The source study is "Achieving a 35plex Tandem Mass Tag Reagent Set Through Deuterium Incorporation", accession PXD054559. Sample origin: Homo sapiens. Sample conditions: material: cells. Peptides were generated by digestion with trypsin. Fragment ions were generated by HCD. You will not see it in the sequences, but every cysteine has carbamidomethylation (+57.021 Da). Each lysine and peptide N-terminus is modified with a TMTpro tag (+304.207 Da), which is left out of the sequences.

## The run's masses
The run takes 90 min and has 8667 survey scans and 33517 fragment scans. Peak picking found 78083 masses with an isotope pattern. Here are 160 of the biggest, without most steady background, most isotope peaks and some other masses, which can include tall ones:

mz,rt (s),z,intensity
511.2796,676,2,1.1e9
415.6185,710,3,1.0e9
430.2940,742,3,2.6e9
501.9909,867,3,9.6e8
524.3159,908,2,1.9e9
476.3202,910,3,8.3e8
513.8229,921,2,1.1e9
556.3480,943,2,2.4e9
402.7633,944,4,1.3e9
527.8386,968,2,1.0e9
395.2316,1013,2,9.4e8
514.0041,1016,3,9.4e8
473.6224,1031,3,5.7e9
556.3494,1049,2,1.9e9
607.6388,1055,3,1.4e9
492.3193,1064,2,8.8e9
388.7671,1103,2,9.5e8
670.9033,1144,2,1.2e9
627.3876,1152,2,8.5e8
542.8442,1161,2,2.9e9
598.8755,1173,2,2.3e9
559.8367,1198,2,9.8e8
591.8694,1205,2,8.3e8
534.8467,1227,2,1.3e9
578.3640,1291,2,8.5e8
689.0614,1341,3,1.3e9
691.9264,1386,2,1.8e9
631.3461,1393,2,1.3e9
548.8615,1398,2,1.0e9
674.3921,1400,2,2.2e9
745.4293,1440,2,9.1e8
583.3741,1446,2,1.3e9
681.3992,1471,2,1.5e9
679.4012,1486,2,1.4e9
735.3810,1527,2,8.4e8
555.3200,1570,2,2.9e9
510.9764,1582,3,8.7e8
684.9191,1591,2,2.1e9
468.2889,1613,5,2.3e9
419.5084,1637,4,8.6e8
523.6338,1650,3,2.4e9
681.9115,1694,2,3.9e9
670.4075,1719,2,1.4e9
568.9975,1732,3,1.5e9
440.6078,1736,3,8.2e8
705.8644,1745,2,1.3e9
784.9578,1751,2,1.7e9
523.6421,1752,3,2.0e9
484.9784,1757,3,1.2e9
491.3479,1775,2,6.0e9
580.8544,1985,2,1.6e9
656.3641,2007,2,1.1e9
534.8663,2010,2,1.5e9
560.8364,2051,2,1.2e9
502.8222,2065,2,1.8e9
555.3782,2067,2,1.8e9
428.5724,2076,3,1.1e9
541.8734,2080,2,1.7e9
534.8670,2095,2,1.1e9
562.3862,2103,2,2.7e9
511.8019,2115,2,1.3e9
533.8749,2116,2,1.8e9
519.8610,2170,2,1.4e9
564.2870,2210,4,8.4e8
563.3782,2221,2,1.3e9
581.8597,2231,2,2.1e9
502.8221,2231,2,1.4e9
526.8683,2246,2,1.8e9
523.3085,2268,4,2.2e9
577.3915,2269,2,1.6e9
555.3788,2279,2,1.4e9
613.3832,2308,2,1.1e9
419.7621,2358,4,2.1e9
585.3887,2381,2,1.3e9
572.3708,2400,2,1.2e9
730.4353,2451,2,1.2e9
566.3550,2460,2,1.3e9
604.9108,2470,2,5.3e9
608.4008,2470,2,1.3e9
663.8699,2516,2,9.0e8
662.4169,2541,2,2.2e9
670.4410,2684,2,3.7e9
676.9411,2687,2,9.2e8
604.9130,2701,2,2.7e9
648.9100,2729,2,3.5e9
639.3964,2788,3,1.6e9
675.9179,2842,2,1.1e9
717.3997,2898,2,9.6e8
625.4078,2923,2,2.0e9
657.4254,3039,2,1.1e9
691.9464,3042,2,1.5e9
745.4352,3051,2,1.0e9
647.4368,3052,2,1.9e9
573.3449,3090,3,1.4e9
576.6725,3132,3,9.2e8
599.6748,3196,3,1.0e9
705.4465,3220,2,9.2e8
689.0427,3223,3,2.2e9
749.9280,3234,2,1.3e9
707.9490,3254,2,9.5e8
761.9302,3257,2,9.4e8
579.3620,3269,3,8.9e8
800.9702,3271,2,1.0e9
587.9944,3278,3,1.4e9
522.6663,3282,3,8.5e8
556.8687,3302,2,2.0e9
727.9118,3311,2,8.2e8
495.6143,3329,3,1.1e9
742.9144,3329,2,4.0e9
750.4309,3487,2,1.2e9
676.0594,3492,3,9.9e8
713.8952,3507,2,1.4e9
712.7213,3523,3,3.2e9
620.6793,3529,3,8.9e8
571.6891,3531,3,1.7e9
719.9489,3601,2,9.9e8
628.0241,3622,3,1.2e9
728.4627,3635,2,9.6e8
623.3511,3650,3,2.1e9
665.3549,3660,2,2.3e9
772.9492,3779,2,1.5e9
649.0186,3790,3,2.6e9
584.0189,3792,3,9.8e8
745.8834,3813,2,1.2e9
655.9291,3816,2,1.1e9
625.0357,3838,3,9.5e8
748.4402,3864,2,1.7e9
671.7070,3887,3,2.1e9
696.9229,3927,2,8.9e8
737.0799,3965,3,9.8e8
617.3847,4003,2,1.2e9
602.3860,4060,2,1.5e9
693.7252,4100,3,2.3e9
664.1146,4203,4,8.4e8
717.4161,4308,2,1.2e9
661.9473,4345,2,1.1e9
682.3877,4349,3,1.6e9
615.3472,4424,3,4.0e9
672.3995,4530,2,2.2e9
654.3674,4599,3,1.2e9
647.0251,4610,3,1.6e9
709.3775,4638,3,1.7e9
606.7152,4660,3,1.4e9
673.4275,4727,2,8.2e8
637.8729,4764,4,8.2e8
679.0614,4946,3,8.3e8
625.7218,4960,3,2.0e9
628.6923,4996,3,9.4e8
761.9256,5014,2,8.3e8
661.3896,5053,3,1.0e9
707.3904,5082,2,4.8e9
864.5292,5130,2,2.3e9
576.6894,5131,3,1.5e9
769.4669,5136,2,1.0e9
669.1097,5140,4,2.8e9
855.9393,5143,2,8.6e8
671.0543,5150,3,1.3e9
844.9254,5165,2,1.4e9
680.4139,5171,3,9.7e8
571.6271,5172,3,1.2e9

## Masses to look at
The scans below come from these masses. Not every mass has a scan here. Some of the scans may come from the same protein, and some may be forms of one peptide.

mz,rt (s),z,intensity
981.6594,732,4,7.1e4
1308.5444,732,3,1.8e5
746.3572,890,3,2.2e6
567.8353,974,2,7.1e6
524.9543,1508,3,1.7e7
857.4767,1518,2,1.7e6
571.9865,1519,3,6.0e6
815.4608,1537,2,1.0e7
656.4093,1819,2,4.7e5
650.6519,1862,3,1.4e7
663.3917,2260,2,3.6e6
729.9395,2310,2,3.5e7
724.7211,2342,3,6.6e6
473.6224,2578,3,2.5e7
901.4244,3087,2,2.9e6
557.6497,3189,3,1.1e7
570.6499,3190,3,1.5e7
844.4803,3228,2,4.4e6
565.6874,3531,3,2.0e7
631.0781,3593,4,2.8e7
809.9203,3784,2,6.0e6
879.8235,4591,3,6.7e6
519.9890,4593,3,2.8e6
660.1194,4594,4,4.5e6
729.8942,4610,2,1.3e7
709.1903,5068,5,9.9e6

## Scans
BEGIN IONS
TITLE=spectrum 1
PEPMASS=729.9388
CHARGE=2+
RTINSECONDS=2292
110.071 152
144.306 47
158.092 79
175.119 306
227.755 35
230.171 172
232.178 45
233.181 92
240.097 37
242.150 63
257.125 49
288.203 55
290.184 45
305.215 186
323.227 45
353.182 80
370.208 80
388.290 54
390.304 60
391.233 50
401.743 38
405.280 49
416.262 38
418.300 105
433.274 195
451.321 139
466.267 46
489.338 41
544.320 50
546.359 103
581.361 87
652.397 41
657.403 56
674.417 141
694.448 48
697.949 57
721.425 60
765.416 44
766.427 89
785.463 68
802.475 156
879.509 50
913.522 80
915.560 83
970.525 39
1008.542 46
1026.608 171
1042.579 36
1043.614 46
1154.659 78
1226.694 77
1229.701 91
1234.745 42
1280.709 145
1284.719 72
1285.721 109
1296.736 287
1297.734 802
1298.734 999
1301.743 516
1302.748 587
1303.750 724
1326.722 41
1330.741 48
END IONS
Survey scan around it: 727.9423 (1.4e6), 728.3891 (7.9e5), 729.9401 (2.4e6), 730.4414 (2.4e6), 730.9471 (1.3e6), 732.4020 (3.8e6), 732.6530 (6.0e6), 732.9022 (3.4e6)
Best hit: QLQQLQQLR (confidence 0.99)
From: U4/U6.U5 tri-snRNP-associated protein 1 (SART1, O43290)
Fragment matches: y1 = 175.119 | b1 = 433.274 | tag ion = 305.215 | y8 = 1026.608 | b4 = 802.475 | b3 = 674.417 | b2 = 546.359 | b5 = 915.560 | y7 = 913.522 | int(LQQ) = 370.208 | y1-NH3 = 158.092 | b7-NH3 = 1154.659 | y6 = 785.463 | prec-NH3++ = 721.425 | y5 = 657.403 | y2 = 288.203 | y4 = 544.320 | a1 = 405.280 | b6 = 1043.614 | y3 = 416.262

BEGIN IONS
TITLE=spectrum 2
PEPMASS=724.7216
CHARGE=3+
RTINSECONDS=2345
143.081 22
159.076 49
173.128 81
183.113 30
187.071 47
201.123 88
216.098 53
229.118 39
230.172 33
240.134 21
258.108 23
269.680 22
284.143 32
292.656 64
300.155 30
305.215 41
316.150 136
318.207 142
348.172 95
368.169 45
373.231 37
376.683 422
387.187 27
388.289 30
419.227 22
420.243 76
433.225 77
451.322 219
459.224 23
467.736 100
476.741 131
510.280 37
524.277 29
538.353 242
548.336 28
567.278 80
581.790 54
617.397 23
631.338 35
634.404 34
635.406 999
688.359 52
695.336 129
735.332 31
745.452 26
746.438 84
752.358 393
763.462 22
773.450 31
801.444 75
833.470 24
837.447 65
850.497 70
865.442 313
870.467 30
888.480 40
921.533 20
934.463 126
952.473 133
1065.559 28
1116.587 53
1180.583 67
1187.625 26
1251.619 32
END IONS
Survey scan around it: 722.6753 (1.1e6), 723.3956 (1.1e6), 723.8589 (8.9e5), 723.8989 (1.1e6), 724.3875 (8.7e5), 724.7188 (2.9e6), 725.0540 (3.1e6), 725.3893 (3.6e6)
Best hit: DM[Oxidation]QGLSLDAASQPSK (confidence 0.99)
From: Multivesicular body subunit 12A (MVB12A, Q96EY5)
Fragment matches: y3 = 635.406 | b4 = 752.358 | b5 = 865.442 | y2 = 538.353 | y1 = 451.322 | y3++ = 318.207 | int(SLD) = 316.150 | b6 = 952.473 | b3 = 695.336 | b6-H2O = 934.463 | int(LS) = 201.123 | y4-NH3 = 746.438 | int(LS-CO) = 173.128 | b2 = 567.278 | b1 = 420.243 | b5-CH4SO = 801.444 | y5 = 850.497 | b8 = 1180.583 | a5 = 837.447 | b8-CH4SO = 1116.587 | int(SQ) = 216.098 | b4-CH4SO = 688.359 | int(AS) = 159.076 | int(DA) = 187.071 | tag ion = 305.215 | b6-CH4SO = 888.480 | int(LD) = 229.118 | y4-H2O++ = 373.231 | b3-CH4SO = 631.338 | b9 = 1251.619 | b4-NH3 = 735.332 | int(LS-H2O) = 183.113 | int(LDA) = 300.155 | b7 = 1065.559 | int(SLDA) = 387.187 | y4-H2O = 745.452 | b9-CH4SO = 1187.625 | y5-NH3 = 833.470 | int(DAA) = 258.108 | y3-H2O = 617.397 | int(AA) = 143.081 | y4 = 763.462 | y2++ = 269.680 | y6 = 921.533

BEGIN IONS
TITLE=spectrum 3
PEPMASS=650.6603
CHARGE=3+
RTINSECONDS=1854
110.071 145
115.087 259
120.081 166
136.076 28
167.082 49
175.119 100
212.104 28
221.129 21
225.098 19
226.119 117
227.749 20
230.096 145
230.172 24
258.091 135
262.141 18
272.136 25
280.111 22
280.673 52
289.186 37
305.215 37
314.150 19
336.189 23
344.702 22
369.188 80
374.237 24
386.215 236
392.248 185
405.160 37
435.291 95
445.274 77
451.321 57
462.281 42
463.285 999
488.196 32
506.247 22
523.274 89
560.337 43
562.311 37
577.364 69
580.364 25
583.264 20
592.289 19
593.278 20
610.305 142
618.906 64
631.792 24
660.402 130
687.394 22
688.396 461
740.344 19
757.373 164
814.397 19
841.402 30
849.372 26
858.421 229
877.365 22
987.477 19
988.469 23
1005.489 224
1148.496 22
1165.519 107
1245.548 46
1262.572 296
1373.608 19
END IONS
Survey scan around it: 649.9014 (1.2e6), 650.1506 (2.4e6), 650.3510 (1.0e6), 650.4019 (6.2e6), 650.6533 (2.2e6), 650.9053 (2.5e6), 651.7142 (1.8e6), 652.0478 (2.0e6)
Best hit: SAPQPCFTFSHPNR (confidence 0.99)
From: Protein arginine N-methyltransferase 5 (PRMT5, O14744)
Fragment matches: b2 = 463.285 | b4 = 688.396 | y10 = 1262.572 | y3 = 386.215 | y7 = 858.421 | y8 = 1005.489 | b1 = 392.248 | imm. F = 120.081 | y6 = 757.373 | int(PC-CO) = 230.096 | imm. H = 110.071 | y5 = 610.305 | int(PC) = 258.091 | a4 = 660.402 | int(PQ) = 226.119 | y9 = 1165.519 | y1 = 175.119 | a2 = 435.291 | y4 = 523.274 | y3-NH3 = 369.188 | b2-H2O = 445.274 | y10-NH3 = 1245.548 | b3 = 560.337 | tag ion = 305.215 | int(PCF) = 405.160 | y7-NH3 = 841.402 | int(PN) = 212.104 | y2-NH3 = 272.136 | y10++ = 631.792 | y8-NH3 = 988.469 | y9-NH3 = 1148.496 | y4-NH3 = 506.247 | y9++ = 583.264 | y5-NH3 = 593.278 | y8-H2O = 987.477 | y6-NH3 = 740.344 | int(SH) = 225.098 | y11-NH3 = 1373.608 | y4++ = 262.141

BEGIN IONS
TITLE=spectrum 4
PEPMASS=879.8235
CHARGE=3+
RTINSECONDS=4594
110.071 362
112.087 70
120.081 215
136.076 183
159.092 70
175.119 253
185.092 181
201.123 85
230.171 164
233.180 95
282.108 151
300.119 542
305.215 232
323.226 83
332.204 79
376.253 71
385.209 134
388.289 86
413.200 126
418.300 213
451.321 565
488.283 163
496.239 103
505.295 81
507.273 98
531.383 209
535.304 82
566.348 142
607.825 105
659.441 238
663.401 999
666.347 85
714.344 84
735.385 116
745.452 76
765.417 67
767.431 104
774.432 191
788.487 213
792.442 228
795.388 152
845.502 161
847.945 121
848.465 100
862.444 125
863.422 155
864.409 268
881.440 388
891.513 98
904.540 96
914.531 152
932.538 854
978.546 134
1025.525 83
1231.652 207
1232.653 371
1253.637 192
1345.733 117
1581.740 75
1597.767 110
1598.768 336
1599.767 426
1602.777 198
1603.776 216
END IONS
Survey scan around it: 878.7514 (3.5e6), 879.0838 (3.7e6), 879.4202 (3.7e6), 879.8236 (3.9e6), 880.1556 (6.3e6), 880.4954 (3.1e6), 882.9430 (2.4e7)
Best hit: LLQEGSPSDITTLSVEPDK (confidence 0.99)
From: Nuclear receptor coactivator 1 (NCOA1, Q15788)
Fragment matches: y3 = 663.401 | b6 = 932.538 | y1 = 451.321 | int(PSD) = 300.119 | b3 = 659.441 | tag ion = 305.215 | y4 = 792.442 | b1 = 418.300 | b4 = 788.487 | b2 = 531.383 | b9 = 1231.652 | y4-H2O = 774.432 | b5 = 845.502 | b6-H2O = 914.531 | int(PSD-H2O) = 282.108 | y2 = 566.348 | y6 = 978.546 | y5 = 891.513 | a6 = 904.540 | y3++ = 332.204

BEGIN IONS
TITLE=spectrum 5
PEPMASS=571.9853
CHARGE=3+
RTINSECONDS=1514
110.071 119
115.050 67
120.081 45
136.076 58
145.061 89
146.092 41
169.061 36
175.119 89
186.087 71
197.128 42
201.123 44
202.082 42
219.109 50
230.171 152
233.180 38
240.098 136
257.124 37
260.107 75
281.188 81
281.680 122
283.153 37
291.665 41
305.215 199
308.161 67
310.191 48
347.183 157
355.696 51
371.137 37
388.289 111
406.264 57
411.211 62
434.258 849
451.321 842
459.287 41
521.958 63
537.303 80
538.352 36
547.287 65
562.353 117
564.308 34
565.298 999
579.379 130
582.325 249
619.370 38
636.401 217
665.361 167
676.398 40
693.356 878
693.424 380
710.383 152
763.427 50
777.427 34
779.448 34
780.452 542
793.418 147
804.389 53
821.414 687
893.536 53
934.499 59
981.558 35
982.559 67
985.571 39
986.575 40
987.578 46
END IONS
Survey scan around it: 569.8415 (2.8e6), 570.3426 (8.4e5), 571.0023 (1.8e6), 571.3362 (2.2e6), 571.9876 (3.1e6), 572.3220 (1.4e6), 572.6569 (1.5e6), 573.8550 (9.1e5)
Best hit: EMQQLSGGQK (confidence 0.99)
From: Structural maintenance of chromosomes protein 3 (SMC3, Q9UQE7)
Fragment matches: b2 = 565.298 | b3 = 693.356 | b1 = 434.258 | y1 = 451.321 | b4 = 821.414 | y5 = 780.452 | y4 = 693.424 | y3 = 636.401 | tag ion = 305.215 | a3 = 665.361 | a4 = 793.418 | y2 = 579.379 | y2-NH3++ = 281.680 | y2-NH3 = 562.353 | int(SG) = 145.061 | a2 = 537.303 | int(MQ) = 260.107 | int(GQ) = 186.087 | int(GG) = 115.050 | b2-H2O = 547.287 | b5 = 934.499 | a1 = 406.264 | b4-NH3 = 804.389 | y6 = 893.536 | y5-NH3 = 763.427 | y3-NH3++ = 310.191 | int(LS) = 201.123 | int(SGG) = 202.082 | y4-NH3 = 676.398 | y3-NH3 = 619.370 | int(QQ) = 257.124

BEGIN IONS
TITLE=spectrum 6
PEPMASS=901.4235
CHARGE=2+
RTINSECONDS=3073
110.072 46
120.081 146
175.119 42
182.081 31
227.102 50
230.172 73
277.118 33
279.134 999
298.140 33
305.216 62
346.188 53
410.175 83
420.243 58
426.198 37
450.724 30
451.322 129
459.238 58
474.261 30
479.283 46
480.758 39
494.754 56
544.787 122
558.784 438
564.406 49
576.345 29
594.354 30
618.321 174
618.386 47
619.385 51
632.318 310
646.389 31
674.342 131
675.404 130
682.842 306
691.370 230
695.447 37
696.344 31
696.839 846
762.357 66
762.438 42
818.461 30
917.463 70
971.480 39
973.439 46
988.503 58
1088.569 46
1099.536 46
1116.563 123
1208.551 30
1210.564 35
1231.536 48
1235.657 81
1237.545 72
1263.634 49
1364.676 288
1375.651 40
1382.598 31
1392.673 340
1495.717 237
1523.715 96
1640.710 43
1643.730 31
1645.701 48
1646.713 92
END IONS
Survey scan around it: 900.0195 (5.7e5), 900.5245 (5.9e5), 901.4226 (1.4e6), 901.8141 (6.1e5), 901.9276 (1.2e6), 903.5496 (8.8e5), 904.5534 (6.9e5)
Best hit: DRDPEAQFEMPY (confidence 0.99)
From: Protein arginine N-methyltransferase 5 (PRMT5, O14744)
Fragment matches: y2 = 279.134 | b9++ = 696.839 | b7++ = 558.784 | b9 = 1392.673 | b8++ = 632.318 | a9 = 1364.676 | a10 = 1495.717 | b3 = 691.370 | imm. F = 120.081 | b3-NH3 = 674.342 | b7 = 1116.563 | b10 = 1523.715 | y3 = 410.175 | b5 = 917.463 | b10++ = 762.357 | tag ion = 305.216 | b6 = 988.503 | b1 = 420.243 | b6++ = 494.754 | int(PE) = 227.102 | b8 = 1263.634 | a7 = 1088.569 | b7-NH3 = 1099.536 | b9-NH3 = 1375.651 | b6-NH3 = 971.480 | int(PEAQ) = 426.198 | int(FE) = 277.118 | int(PEA) = 298.140 | y1 = 182.081 | y11 = 1382.598 | b2 = 576.345

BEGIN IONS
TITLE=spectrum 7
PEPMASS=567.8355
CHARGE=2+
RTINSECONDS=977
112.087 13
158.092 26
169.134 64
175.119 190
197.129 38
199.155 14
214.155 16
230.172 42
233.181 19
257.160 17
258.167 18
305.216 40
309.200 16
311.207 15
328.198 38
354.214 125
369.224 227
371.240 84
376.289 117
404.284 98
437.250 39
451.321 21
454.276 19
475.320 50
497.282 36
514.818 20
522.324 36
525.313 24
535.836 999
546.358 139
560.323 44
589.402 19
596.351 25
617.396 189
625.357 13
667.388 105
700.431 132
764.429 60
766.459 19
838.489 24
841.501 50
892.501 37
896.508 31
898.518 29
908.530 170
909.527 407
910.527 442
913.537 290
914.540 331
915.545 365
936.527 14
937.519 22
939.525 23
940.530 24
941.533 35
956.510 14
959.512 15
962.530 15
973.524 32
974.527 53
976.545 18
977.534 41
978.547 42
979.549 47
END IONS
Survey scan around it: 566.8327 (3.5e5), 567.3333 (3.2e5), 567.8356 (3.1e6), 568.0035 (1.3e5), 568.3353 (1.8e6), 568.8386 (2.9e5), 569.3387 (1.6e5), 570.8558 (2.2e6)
Best hit: VAAAM[Oxidation]PVR (confidence 0.98)
From: SNW domain-containing protein 1 (SNW1, Q13573)
Fragment matches: prec-CH4SO++ = 535.836 | y1 = 175.119 | b4 = 617.396 | b3 = 546.358 | b5-CH4SO = 700.431 | y3-NH3 = 354.214 | a1 = 376.289 | y7-CH4SO = 667.388 | b1 = 404.284 | y3 = 371.240 | b5 = 764.429 | b2 = 475.320 | tag ion = 305.216 | y1-NH3 = 158.092 | y6-CH4SO = 596.351 | y5-CH4SO = 525.313 | y4-CH4SO = 454.276 | a4 = 589.402 | y2-NH3 = 257.160 | imm. R-NH3 = 112.087

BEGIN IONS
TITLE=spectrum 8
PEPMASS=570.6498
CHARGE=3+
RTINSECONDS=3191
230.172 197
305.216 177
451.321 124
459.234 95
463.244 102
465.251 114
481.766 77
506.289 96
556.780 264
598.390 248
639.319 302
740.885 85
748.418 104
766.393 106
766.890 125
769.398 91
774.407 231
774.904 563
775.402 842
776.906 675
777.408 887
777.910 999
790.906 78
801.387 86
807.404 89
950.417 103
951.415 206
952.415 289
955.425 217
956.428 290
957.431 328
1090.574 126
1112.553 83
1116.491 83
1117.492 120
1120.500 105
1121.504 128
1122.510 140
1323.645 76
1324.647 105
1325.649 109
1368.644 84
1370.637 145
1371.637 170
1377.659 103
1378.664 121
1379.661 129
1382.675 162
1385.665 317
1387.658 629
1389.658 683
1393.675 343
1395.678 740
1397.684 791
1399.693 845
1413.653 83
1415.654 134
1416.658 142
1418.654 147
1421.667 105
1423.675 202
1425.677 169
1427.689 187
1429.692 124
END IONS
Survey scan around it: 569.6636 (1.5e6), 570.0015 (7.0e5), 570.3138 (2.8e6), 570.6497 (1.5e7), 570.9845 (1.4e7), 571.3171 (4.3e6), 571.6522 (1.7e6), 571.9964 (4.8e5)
Best hit: SNLENIDFK and a sodium ion in place of a proton (+21.982 Da), position not fixed by the fragments (confidence 0.35)
From: Adenylosuccinate lyase (ADSL, P30566), if the peptide is right
Fragment matches: y2 = 598.390 | tag ion = 305.216 | y1 = 451.321 | b4 = 748.418 | b2 = 506.289 | b7 = 1112.553 | y5++ = 481.766

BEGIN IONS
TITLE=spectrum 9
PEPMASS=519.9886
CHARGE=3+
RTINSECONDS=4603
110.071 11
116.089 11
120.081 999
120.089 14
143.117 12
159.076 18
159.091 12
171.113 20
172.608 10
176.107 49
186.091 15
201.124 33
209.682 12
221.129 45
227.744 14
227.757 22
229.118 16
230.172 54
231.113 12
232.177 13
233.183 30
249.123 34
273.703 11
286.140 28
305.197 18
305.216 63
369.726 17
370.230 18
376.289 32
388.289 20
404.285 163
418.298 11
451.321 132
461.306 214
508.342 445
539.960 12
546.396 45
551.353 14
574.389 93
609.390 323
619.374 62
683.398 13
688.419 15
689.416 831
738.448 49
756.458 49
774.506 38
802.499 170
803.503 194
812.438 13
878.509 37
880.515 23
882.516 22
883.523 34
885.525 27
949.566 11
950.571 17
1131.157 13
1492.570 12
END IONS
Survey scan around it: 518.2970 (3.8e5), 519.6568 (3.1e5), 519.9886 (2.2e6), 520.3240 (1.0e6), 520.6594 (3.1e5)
Best hit: VGIDIFTGK (confidence 0.99)
From: Eukaryotic translation initiation factor 5A-1 (EIF5A, P63241) (or a close relative)
Fragment matches: imm. F = 120.081 | b4 = 689.416 | y2 = 508.342 | y3 = 609.390 | b2 = 461.306 | b5 = 802.499 | b1 = 404.285 | y1 = 451.321 | b3 = 574.389 | tag ion = 305.216 | y4 = 756.458 | y4-H2O = 738.448 | int(FT-CO) = 221.129 | a3 = 546.396 | a5 = 774.506 | int(FT) = 249.123 | int(ID-CO) = 201.124 | a1 = 376.289 | int(GID) = 286.140 | int(GI) = 171.113 | int(TG) = 159.076 | y3++ = 305.197 | y4-H2O++ = 369.726 | int(ID) = 229.118 | int(GI-CO) = 143.117 | int(FT-H2O) = 231.113 | b6 = 949.566

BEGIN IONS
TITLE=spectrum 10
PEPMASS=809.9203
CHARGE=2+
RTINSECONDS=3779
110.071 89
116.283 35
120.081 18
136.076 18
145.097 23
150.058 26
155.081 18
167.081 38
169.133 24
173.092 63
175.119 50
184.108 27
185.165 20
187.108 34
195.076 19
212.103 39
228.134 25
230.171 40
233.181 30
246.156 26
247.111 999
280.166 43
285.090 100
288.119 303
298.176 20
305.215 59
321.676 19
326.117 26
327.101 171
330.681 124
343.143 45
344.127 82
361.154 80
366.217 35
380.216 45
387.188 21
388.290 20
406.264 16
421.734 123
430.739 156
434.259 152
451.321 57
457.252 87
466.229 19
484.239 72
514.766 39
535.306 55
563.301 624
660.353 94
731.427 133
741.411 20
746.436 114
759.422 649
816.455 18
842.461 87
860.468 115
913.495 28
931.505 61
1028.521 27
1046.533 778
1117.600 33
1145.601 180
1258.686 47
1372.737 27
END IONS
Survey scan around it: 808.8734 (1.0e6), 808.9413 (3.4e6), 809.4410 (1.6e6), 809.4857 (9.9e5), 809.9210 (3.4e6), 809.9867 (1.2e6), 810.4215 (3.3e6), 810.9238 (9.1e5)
Best hit: EEPVTADVINPM (confidence 0.99)
From: U4/U6.U5 tri-snRNP-associated protein 1 (SART1, O43290)
Fragment matches: y2 = 247.111 | b7 = 1046.533 | b4 = 759.422 | b2 = 563.301 | int(TAD) = 288.119 | b8 = 1145.601 | b1 = 434.259 | a4 = 731.427 | b5 = 860.468 | b3 = 660.353 | b5-H2O = 842.461 | y3-NH3 = 344.127 | y3 = 361.154 | int(PVTAD) = 484.239 | int(TA) = 173.092 | b6 = 931.505 | tag ion = 305.215 | a2 = 535.306 | b9 = 1258.686 | y3-H2O = 343.143 | int(PVT-H2O) = 280.166 | int(NP) = 212.103 | a8 = 1117.600 | b6-H2O = 913.495 | b10 = 1372.737 | int(NP-CO) = 184.108 | b7-H2O = 1028.521 | y1 = 150.058 | int(IN) = 228.134 | int(TA-CO) = 145.097 | int(VTAD) = 387.188 | b4-H2O = 741.411 | int(PVT) = 298.176 | int(TA-H2O) = 155.081 | a1 = 406.264

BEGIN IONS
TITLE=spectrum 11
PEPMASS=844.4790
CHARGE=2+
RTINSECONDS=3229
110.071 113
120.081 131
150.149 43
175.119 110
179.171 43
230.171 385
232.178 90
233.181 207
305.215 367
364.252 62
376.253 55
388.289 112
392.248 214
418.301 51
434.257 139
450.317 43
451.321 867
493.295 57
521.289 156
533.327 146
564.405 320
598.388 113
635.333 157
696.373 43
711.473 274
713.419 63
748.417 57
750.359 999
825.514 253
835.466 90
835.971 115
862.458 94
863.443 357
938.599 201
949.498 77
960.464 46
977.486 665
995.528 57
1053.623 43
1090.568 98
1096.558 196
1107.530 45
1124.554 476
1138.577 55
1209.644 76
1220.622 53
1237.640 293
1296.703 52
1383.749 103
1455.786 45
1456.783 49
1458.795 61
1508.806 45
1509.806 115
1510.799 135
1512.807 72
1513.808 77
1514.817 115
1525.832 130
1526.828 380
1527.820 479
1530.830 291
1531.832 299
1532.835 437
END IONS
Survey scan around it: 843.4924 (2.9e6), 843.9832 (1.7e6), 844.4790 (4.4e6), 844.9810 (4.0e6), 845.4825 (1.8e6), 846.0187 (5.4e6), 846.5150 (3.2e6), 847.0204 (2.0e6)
Best hit: SNLENIDFK (confidence 0.70); or SNELNIDFK (confidence 0.25)
From: Adenylosuccinate lyase (ADSL, P30566), if the peptide is right
Fragment matches, assuming the first: y1 = 451.321 | tag ion = 305.215 | b8 = 1237.640 | b1 = 392.248 | imm. F = 120.081 | prec-NH3++ = 835.971 | y2 = 598.388 | b7 = 1090.568 | b5 = 862.458 | prec-H2O++ = 835.466 | a8 = 1209.644 | y3 = 713.419 | a1 = 364.252 | b4 = 748.417 | b8-NH3 = 1220.622 | y8 = 1296.703

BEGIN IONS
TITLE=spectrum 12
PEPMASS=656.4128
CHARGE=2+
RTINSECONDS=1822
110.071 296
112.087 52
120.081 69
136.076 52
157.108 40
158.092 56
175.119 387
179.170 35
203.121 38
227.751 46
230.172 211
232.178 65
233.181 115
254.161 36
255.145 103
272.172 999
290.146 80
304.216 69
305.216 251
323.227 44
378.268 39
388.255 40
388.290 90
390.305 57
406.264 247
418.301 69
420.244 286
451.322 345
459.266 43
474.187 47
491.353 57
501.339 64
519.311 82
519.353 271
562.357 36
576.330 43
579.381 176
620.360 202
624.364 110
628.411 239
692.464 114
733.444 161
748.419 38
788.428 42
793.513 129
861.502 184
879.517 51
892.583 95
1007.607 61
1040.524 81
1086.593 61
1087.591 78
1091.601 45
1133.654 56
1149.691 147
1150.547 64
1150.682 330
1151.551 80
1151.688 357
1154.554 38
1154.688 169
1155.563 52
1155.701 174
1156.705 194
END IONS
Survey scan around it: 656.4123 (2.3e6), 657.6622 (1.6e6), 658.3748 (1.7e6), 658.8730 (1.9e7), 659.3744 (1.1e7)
Best hit: DVTGALK (confidence 0.95)
From: Olfactory receptor 2T1 (OR2T1, O43869)
Fragment matches: y1 = 451.322 | b1 = 420.244 | tag ion = 305.216 | b3 = 620.360 | b6 = 861.502 | y5 = 793.513 | y4 = 692.464 | y6 = 892.583 | b2 = 519.311 | y5-H2O++ = 388.255 | b5 = 748.419

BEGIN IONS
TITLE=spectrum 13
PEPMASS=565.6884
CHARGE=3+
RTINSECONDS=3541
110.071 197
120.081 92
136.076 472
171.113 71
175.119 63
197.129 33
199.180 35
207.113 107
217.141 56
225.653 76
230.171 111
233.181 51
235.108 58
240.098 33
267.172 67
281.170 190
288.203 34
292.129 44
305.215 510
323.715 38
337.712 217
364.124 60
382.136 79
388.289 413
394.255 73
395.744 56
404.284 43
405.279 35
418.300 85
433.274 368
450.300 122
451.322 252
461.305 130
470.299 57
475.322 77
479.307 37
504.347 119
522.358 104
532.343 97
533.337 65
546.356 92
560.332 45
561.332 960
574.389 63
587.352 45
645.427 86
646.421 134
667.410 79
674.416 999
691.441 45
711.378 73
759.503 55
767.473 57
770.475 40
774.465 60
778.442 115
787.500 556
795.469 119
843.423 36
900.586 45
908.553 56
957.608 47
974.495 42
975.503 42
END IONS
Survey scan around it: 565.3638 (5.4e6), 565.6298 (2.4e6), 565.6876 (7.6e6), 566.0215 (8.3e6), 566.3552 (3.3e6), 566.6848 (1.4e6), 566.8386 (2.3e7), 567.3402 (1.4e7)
Best hit: QQLLRAATGK selected as M+1 (confidence 0.90)
From: Structural maintenance of chromosomes protein 3 (SMC3, Q9UQE7)
Fragment matches: b3 = 674.416 | b2 = 561.332 | b4 = 787.500 | tag ion = 305.215 | b1 = 433.274 | y1 = 451.322 | a3 = 646.421 | a2 = 533.337 | a4 = 759.503 | b4-NH3 = 770.475 | a1 = 405.279

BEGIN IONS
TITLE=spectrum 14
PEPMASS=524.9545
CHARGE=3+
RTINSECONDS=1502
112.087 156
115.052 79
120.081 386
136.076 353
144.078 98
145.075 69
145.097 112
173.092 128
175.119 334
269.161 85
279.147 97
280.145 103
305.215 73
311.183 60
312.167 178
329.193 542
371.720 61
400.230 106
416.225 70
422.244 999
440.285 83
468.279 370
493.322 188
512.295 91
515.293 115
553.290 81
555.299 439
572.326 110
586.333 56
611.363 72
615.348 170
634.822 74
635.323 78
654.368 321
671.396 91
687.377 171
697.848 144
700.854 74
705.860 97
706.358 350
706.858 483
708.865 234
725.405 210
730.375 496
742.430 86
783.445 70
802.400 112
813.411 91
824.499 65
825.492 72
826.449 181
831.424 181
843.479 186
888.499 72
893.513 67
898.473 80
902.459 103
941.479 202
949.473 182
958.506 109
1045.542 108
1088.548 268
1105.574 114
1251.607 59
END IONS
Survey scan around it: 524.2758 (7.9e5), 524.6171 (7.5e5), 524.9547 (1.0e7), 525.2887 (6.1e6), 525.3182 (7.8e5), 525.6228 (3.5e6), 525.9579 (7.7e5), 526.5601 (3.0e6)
Best hit: YFDTAVSRPGR (confidence 0.99)
From: HLA class I histocompatibility antigen, C alpha chain (HLA-C, P10321)
Fragment matches: y8++ = 422.244 | y3 = 329.193 | b3 = 730.375 | y5-NH3 = 555.299 | imm. F = 120.081 | b1 = 468.279 | imm. Y = 136.076 | y1 = 175.119 | y6-NH3 = 654.368 | y7-NH3 = 725.405 | y9-NH3 = 941.479 | y8 = 843.479 | y8-NH3 = 826.449 | b4 = 831.424 | y3-NH3 = 312.167 | b2 = 615.348 | imm. R-NH3 = 112.087 | int(TA) = 173.092 | y10 = 1105.574 | int(TA-CO) = 145.097 | y5 = 572.326 | y9 = 958.506 | b5 = 902.459 | b4-H2O = 813.411 | y6 = 671.396 | y7 = 742.430 | a1 = 440.285 | y10++ = 553.290 | tag ion = 305.215 | y7++ = 371.720 | y3-H2O = 311.183

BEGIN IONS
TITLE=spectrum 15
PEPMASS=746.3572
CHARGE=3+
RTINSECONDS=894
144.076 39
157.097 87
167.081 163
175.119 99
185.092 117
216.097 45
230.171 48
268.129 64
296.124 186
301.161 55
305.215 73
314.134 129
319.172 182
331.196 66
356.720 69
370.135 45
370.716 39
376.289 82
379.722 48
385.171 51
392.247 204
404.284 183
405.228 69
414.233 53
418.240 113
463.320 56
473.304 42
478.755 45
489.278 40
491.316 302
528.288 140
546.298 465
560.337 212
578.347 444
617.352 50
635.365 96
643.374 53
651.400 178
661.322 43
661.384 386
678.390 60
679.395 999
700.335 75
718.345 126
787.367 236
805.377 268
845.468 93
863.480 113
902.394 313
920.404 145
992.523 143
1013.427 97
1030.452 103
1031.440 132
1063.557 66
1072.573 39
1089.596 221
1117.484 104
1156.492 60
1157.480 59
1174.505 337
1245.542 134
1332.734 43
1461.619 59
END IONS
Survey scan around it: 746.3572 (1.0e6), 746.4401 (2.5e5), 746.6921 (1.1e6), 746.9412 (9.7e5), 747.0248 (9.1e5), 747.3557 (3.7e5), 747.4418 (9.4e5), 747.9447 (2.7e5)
Best hit: SVSTPSEAGS[Dehydrated]QDSGDGAVGSR (confidence 0.35); or SVSTPSEAGSQD[Dehydrated]SGDGAVGSR (confidence 0.35); or SVSTPSEAGSQDS[Dehydrated]GDGAVGSR (confidence 0.15)
From: Cytoplasmic dynein 1 intermediate chain 2 (DYNC1I2, Q13409)
Fragment matches, assuming the first: b4 = 679.395 | y6 = 546.298 | b3 = 578.347 | b4-H2O = 661.384 | y13 = 1174.505 | y10-H2O = 902.394 | b2 = 491.316 | y9 = 805.377 | y9-H2O = 787.367 | b3-H2O = 560.337 | b1 = 392.247 | int(PSE-H2O) = 296.124 | y3 = 319.172 | a4 = 651.400 | int(PS-H2O) = 167.081 | y10 = 920.404 | b7 = 992.523 | y6-H2O = 528.288 | y14 = 1245.542 | y11-NH3 = 1031.440 | int(PSE) = 314.134 | y8 = 718.345 | int(PS) = 185.092 | y4 = 418.240 | b6 = 863.480 | y12 = 1117.484 | y11-H2O = 1030.452 | y1 = 175.119 | b6-H2O = 845.468 | int(VG) = 157.097 | y8-H2O = 700.335 | tag ion = 305.215 | b8 = 1063.557 | y13-H2O = 1156.492 | y16 = 1461.619 | y13-NH3 = 1157.480 | a2 = 463.320 | y3-H2O = 301.161 | int(PSEA) = 385.171 | int(GS[Dehydrated]QD) = 370.135 | y7 = 661.322 | b2-H2O = 473.304 | y5 = 489.278

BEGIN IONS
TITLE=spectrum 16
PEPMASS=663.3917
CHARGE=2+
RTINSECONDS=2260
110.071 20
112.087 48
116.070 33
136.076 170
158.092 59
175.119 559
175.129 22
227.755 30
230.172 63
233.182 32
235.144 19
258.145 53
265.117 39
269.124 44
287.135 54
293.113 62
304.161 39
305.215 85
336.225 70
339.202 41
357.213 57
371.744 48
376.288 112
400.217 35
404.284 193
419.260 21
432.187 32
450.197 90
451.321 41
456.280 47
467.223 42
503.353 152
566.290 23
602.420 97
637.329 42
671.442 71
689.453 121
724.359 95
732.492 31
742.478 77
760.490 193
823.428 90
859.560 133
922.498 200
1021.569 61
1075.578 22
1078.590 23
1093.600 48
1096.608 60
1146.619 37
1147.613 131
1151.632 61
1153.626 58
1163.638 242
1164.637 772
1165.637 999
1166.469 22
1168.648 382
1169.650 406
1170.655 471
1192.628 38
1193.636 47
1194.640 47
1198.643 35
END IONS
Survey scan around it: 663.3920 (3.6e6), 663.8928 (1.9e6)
Best hit: VVVSAVYER (confidence 0.99)
From: Harmonin (USH1C, Q9Y6N9)
Fragment matches: y1 = 175.119 | y8 = 922.498 | b5 = 760.490 | b1 = 404.284 | imm. Y = 136.076 | b2 = 503.353 | b6 = 859.560 | b4 = 689.453 | a1 = 376.288 | b3 = 602.420 | y6 = 724.359 | y3-NH3 = 450.197 | y7 = 823.428 | tag ion = 305.215 | b5-H2O = 742.478 | b4-H2O = 671.442 | y1-NH3 = 158.092 | int(VVSA) = 357.213 | y2-NH3 = 287.135 | int(VSA) = 258.145 | imm. R-NH3 = 112.087 | y5 = 637.329 | y3 = 467.223 | y2 = 304.161 | a5 = 732.492 | y4 = 566.290

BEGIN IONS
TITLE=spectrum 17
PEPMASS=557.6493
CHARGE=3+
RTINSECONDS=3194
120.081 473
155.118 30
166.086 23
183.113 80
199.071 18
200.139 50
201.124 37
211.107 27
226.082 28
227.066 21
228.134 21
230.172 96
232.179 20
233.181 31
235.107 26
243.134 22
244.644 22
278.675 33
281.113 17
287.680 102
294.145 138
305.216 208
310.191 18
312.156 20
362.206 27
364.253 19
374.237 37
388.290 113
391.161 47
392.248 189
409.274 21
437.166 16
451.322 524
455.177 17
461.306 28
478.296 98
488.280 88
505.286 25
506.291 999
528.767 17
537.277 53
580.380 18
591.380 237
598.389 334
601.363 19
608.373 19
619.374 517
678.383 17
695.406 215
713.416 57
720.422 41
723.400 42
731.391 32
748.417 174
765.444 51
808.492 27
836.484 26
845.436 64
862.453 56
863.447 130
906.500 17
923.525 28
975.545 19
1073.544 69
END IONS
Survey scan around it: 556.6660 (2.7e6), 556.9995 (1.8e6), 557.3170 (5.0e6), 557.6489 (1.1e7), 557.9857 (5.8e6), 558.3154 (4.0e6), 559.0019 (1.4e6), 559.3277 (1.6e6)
Best hit: SNLEN[Ammonia-loss]IDFK (confidence 0.75)
From: Adenylosuccinate lyase (ADSL, P30566), if the peptide is right
Fragment matches: b2 = 506.291 | y1 = 451.322 | b3 = 619.374 | imm. F = 120.081 | y2 = 598.389 | a3 = 591.380 | y3-H2O = 695.406 | tag ion = 305.216 | b1 = 392.248 | b4 = 748.417 | a2 = 478.296 | b2-H2O = 488.280 | int(N[Ammonia-loss]I-CO) = 183.113 | b7 = 1073.544 | b5 = 845.436 | y3 = 713.416 | int(NL-CO) = 200.139 | a4 = 720.422 | b4-NH3 = 731.391 | y5 = 923.525 | y4-H2O = 808.492 | int(N[Ammonia-loss]I) = 211.107 | int(LE) = 243.134 | int(NL) = 228.134 | int(EN[Ammonia-loss]) = 227.066 | b3-H2O = 601.363 | a1 = 364.253 | int(EN[Ammonia-loss]-CO) = 199.071 | y2-H2O = 580.380 | int(EN[Ammonia-loss]ID) = 455.177 | y5-NH3 = 906.500

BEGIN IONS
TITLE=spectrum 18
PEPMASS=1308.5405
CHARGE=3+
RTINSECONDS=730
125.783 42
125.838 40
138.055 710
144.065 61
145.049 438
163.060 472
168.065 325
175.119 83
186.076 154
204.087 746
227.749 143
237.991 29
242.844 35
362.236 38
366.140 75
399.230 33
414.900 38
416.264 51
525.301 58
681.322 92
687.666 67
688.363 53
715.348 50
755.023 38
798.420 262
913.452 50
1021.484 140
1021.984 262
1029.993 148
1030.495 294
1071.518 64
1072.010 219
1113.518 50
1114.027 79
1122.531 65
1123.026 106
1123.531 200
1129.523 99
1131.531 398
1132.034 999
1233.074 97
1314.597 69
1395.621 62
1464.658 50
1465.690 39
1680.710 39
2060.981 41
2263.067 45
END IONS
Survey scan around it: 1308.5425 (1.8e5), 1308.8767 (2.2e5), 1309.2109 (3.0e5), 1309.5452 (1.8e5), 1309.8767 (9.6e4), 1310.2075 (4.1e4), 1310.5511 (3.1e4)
Best hit: GYYN[Glycan:HexNAc2Hex9]QSEDGSHTLQR (confidence 0.90)
From: HLA class I histocompatibility antigen, C alpha chain (HLA-C, P10321)
Fragment matches: Y1++ isotope = 1132.034 | HexNAc = 204.087 | HexNAc fragment = 138.055 | Y1++ = 1131.531 | HexNAc-2H2O = 168.065 | Y0++ isotope = 1030.495 | y7 = 798.420 | HexNAc-H2O = 186.076 | Y0++ = 1029.993 | y10 = 1129.523 | Y2++ = 1233.074 | y1 = 175.119 | HexHexNAc = 366.140 | HexNAc fragment = 144.065 | b2 = 525.301 | b3 = 688.363 | y3 = 416.264 | y8 = 913.452 | y14-NH3 = 1680.710 | b1 = 362.236 | y3-NH3 = 399.230

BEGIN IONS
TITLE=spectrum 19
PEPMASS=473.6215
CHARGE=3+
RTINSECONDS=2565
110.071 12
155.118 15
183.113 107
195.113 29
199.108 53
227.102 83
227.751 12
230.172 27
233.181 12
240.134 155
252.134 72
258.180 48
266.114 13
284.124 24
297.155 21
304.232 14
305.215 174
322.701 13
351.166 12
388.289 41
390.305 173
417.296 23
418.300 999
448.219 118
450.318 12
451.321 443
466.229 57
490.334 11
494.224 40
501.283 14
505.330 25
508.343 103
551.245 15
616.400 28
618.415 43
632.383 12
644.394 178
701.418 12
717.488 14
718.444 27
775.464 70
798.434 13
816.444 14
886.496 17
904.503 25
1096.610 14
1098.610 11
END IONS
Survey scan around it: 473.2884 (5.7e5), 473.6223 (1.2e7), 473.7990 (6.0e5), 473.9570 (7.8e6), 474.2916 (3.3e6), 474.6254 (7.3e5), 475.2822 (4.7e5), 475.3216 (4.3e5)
Best hit: LPEGD[Dehydrated]LGK (confidence 0.85)
From: Eukaryotic translation initiation factor 5A-1 (EIF5A, P63241) (or a close relative)
Fragment matches: b1 = 418.300 | y1 = 451.321 | b3 = 644.394 | tag ion = 305.215 | a1 = 390.305 | y2 = 508.343 | int(PE) = 227.102 | y5 = 775.464 | int(PE-CO) = 199.108 | int(PEGD[Dehydrated]L) = 494.224 | a3 = 616.400 | y4 = 718.444 | y6 = 904.503 | int(PEG) = 284.124 | y6-H2O = 886.496 | int(PEGD[Dehydrated]LG) = 551.245 | y7++ = 501.283 | b5 = 798.434 | int(PEG-H2O) = 266.114 | b4 = 701.418 | y2-H2O = 490.334

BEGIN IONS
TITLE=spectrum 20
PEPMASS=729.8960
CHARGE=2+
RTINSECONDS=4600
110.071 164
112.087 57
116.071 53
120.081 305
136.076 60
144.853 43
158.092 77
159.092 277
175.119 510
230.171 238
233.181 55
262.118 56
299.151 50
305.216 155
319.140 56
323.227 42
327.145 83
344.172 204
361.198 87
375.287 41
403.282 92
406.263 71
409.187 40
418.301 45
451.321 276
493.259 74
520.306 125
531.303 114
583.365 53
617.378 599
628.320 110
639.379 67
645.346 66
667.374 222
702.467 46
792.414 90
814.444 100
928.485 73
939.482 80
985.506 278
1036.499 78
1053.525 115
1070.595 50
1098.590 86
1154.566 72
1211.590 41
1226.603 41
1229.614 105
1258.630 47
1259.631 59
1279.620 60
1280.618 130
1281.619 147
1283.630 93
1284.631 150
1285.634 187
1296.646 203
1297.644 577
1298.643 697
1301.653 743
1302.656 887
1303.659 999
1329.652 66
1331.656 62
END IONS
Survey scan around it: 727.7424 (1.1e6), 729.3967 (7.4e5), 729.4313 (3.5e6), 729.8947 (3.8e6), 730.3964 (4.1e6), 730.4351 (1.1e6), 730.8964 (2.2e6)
Best hit: TNFFNGIWR (confidence 0.99)
From: Calcineurin-binding protein cabin-1 (CABIN1, Q9Y6J0)
Fragment matches: y1 = 175.119 | imm. F = 120.081 | b6 = 985.506 | imm. W = 159.092 | b3 = 667.374 | y2-NH3 = 344.172 | tag ion = 305.216 | b2 = 520.306 | y8 = 1053.525 | y4 = 531.303 | y5-NH3 = 628.320 | b4 = 814.444 | y6 = 792.414 | y2 = 361.198 | b7 = 1098.590 | y7 = 939.482 | y8-NH3 = 1036.499 | y1-NH3 = 158.092 | b5 = 928.485 | b1 = 406.263 | a3 = 639.379 | y5 = 645.346 | imm. R-NH3 = 112.087 | int(FNG) = 319.140 | a7 = 1070.595 | int(NFF) = 409.187

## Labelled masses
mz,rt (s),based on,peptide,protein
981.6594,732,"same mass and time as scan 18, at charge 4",GYYN[Glycan:HexNAc2Hex9]QSEDGSHTLQR,HLA-C
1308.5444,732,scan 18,GYYN[Glycan:HexNAc2Hex9]QSEDGSHTLQR,HLA-C
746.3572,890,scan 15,SVSTPSEAGS[Dehydrated]QDSGDGAVGSR (site uncertain),DYNC1I2
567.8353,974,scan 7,VAAAM[Oxidation]PVR,SNW1
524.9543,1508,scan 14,YFDTAVSRPGR,HLA-C
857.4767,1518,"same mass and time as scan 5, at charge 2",EMQQLSGGQK,SMC3
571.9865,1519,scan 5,EMQQLSGGQK,SMC3
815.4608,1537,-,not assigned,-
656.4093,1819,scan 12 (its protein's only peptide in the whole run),DVTGALK,OR2T1 (rests on one peptide)
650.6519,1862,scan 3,SAPQPCFTFSHPNR,PRMT5
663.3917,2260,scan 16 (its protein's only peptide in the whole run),VVVSAVYER,USH1C (rests on one peptide)
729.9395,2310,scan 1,QLQQLQQLR,SART1
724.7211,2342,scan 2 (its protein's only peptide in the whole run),DM[Oxidation]QGLSLDAASQPSK,MVB12A (rests on one peptide)
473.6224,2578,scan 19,LPEGD[Dehydrated]LGK,EIF5A (or a close relative)
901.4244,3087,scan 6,DRDPEAQFEMPY,PRMT5
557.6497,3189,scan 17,SNLEN[Ammonia-loss]IDFK (uncertain),"ADSL, if the peptide is right"
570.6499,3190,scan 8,SNLENIDFK with a sodium ion in place of a proton (+21.982 Da) (unlocalised) (only a guess),"ADSL, if the peptide is right"
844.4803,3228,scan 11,SNLENIDFK (uncertain),"ADSL, if the peptide is right"
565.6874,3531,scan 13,QQLLRAATGK selected as M+1,SMC3
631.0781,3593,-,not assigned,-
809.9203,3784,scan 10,EEPVTADVINPM,SART1
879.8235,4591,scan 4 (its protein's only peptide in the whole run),LLQEGSPSDITTLSVEPDK,NCOA1 (rests on one peptide)
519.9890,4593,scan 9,VGIDIFTGK,EIF5A (or a close relative)
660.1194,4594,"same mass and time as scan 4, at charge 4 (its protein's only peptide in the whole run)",LLQEGSPSDITTLSVEPDK,NCOA1 (rests on one peptide)
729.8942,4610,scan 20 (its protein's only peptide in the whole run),TNFFNGIWR,CABIN1 (rests on one peptide)
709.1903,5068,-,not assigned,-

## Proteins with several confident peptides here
- Scans 1 and 10: 2 peptides of U4/U6.U5 tri-snRNP-associated protein 1 (SART1, O43290). These scans cover residues 148-159 and 511-519 of its 800 residues.
- Scans 3 and 6: 2 peptides of Protein arginine N-methyltransferase 5 (PRMT5, O14744). These scans cover residues 491-502 and 513-526 of its 637 residues.
- Scans 5 and 13: 2 peptides of Structural maintenance of chromosomes protein 3 (SMC3, Q9UQE7). These scans cover residues 494-503 and 1111-1120 of its 1217 residues.
- Scans 9 and 19: 2 peptides of Eukaryotic translation initiation factor 5A-1 (EIF5A, P63241). These scans cover residues 59-67 and 114-121 of its 154 residues. Each could also come from a close relative.
- Scans 14 and 18: 2 peptides of HLA class I histocompatibility antigen, C alpha chain (HLA-C, P10321). These scans cover residues 31-41 and 107-121 of its 366 residues.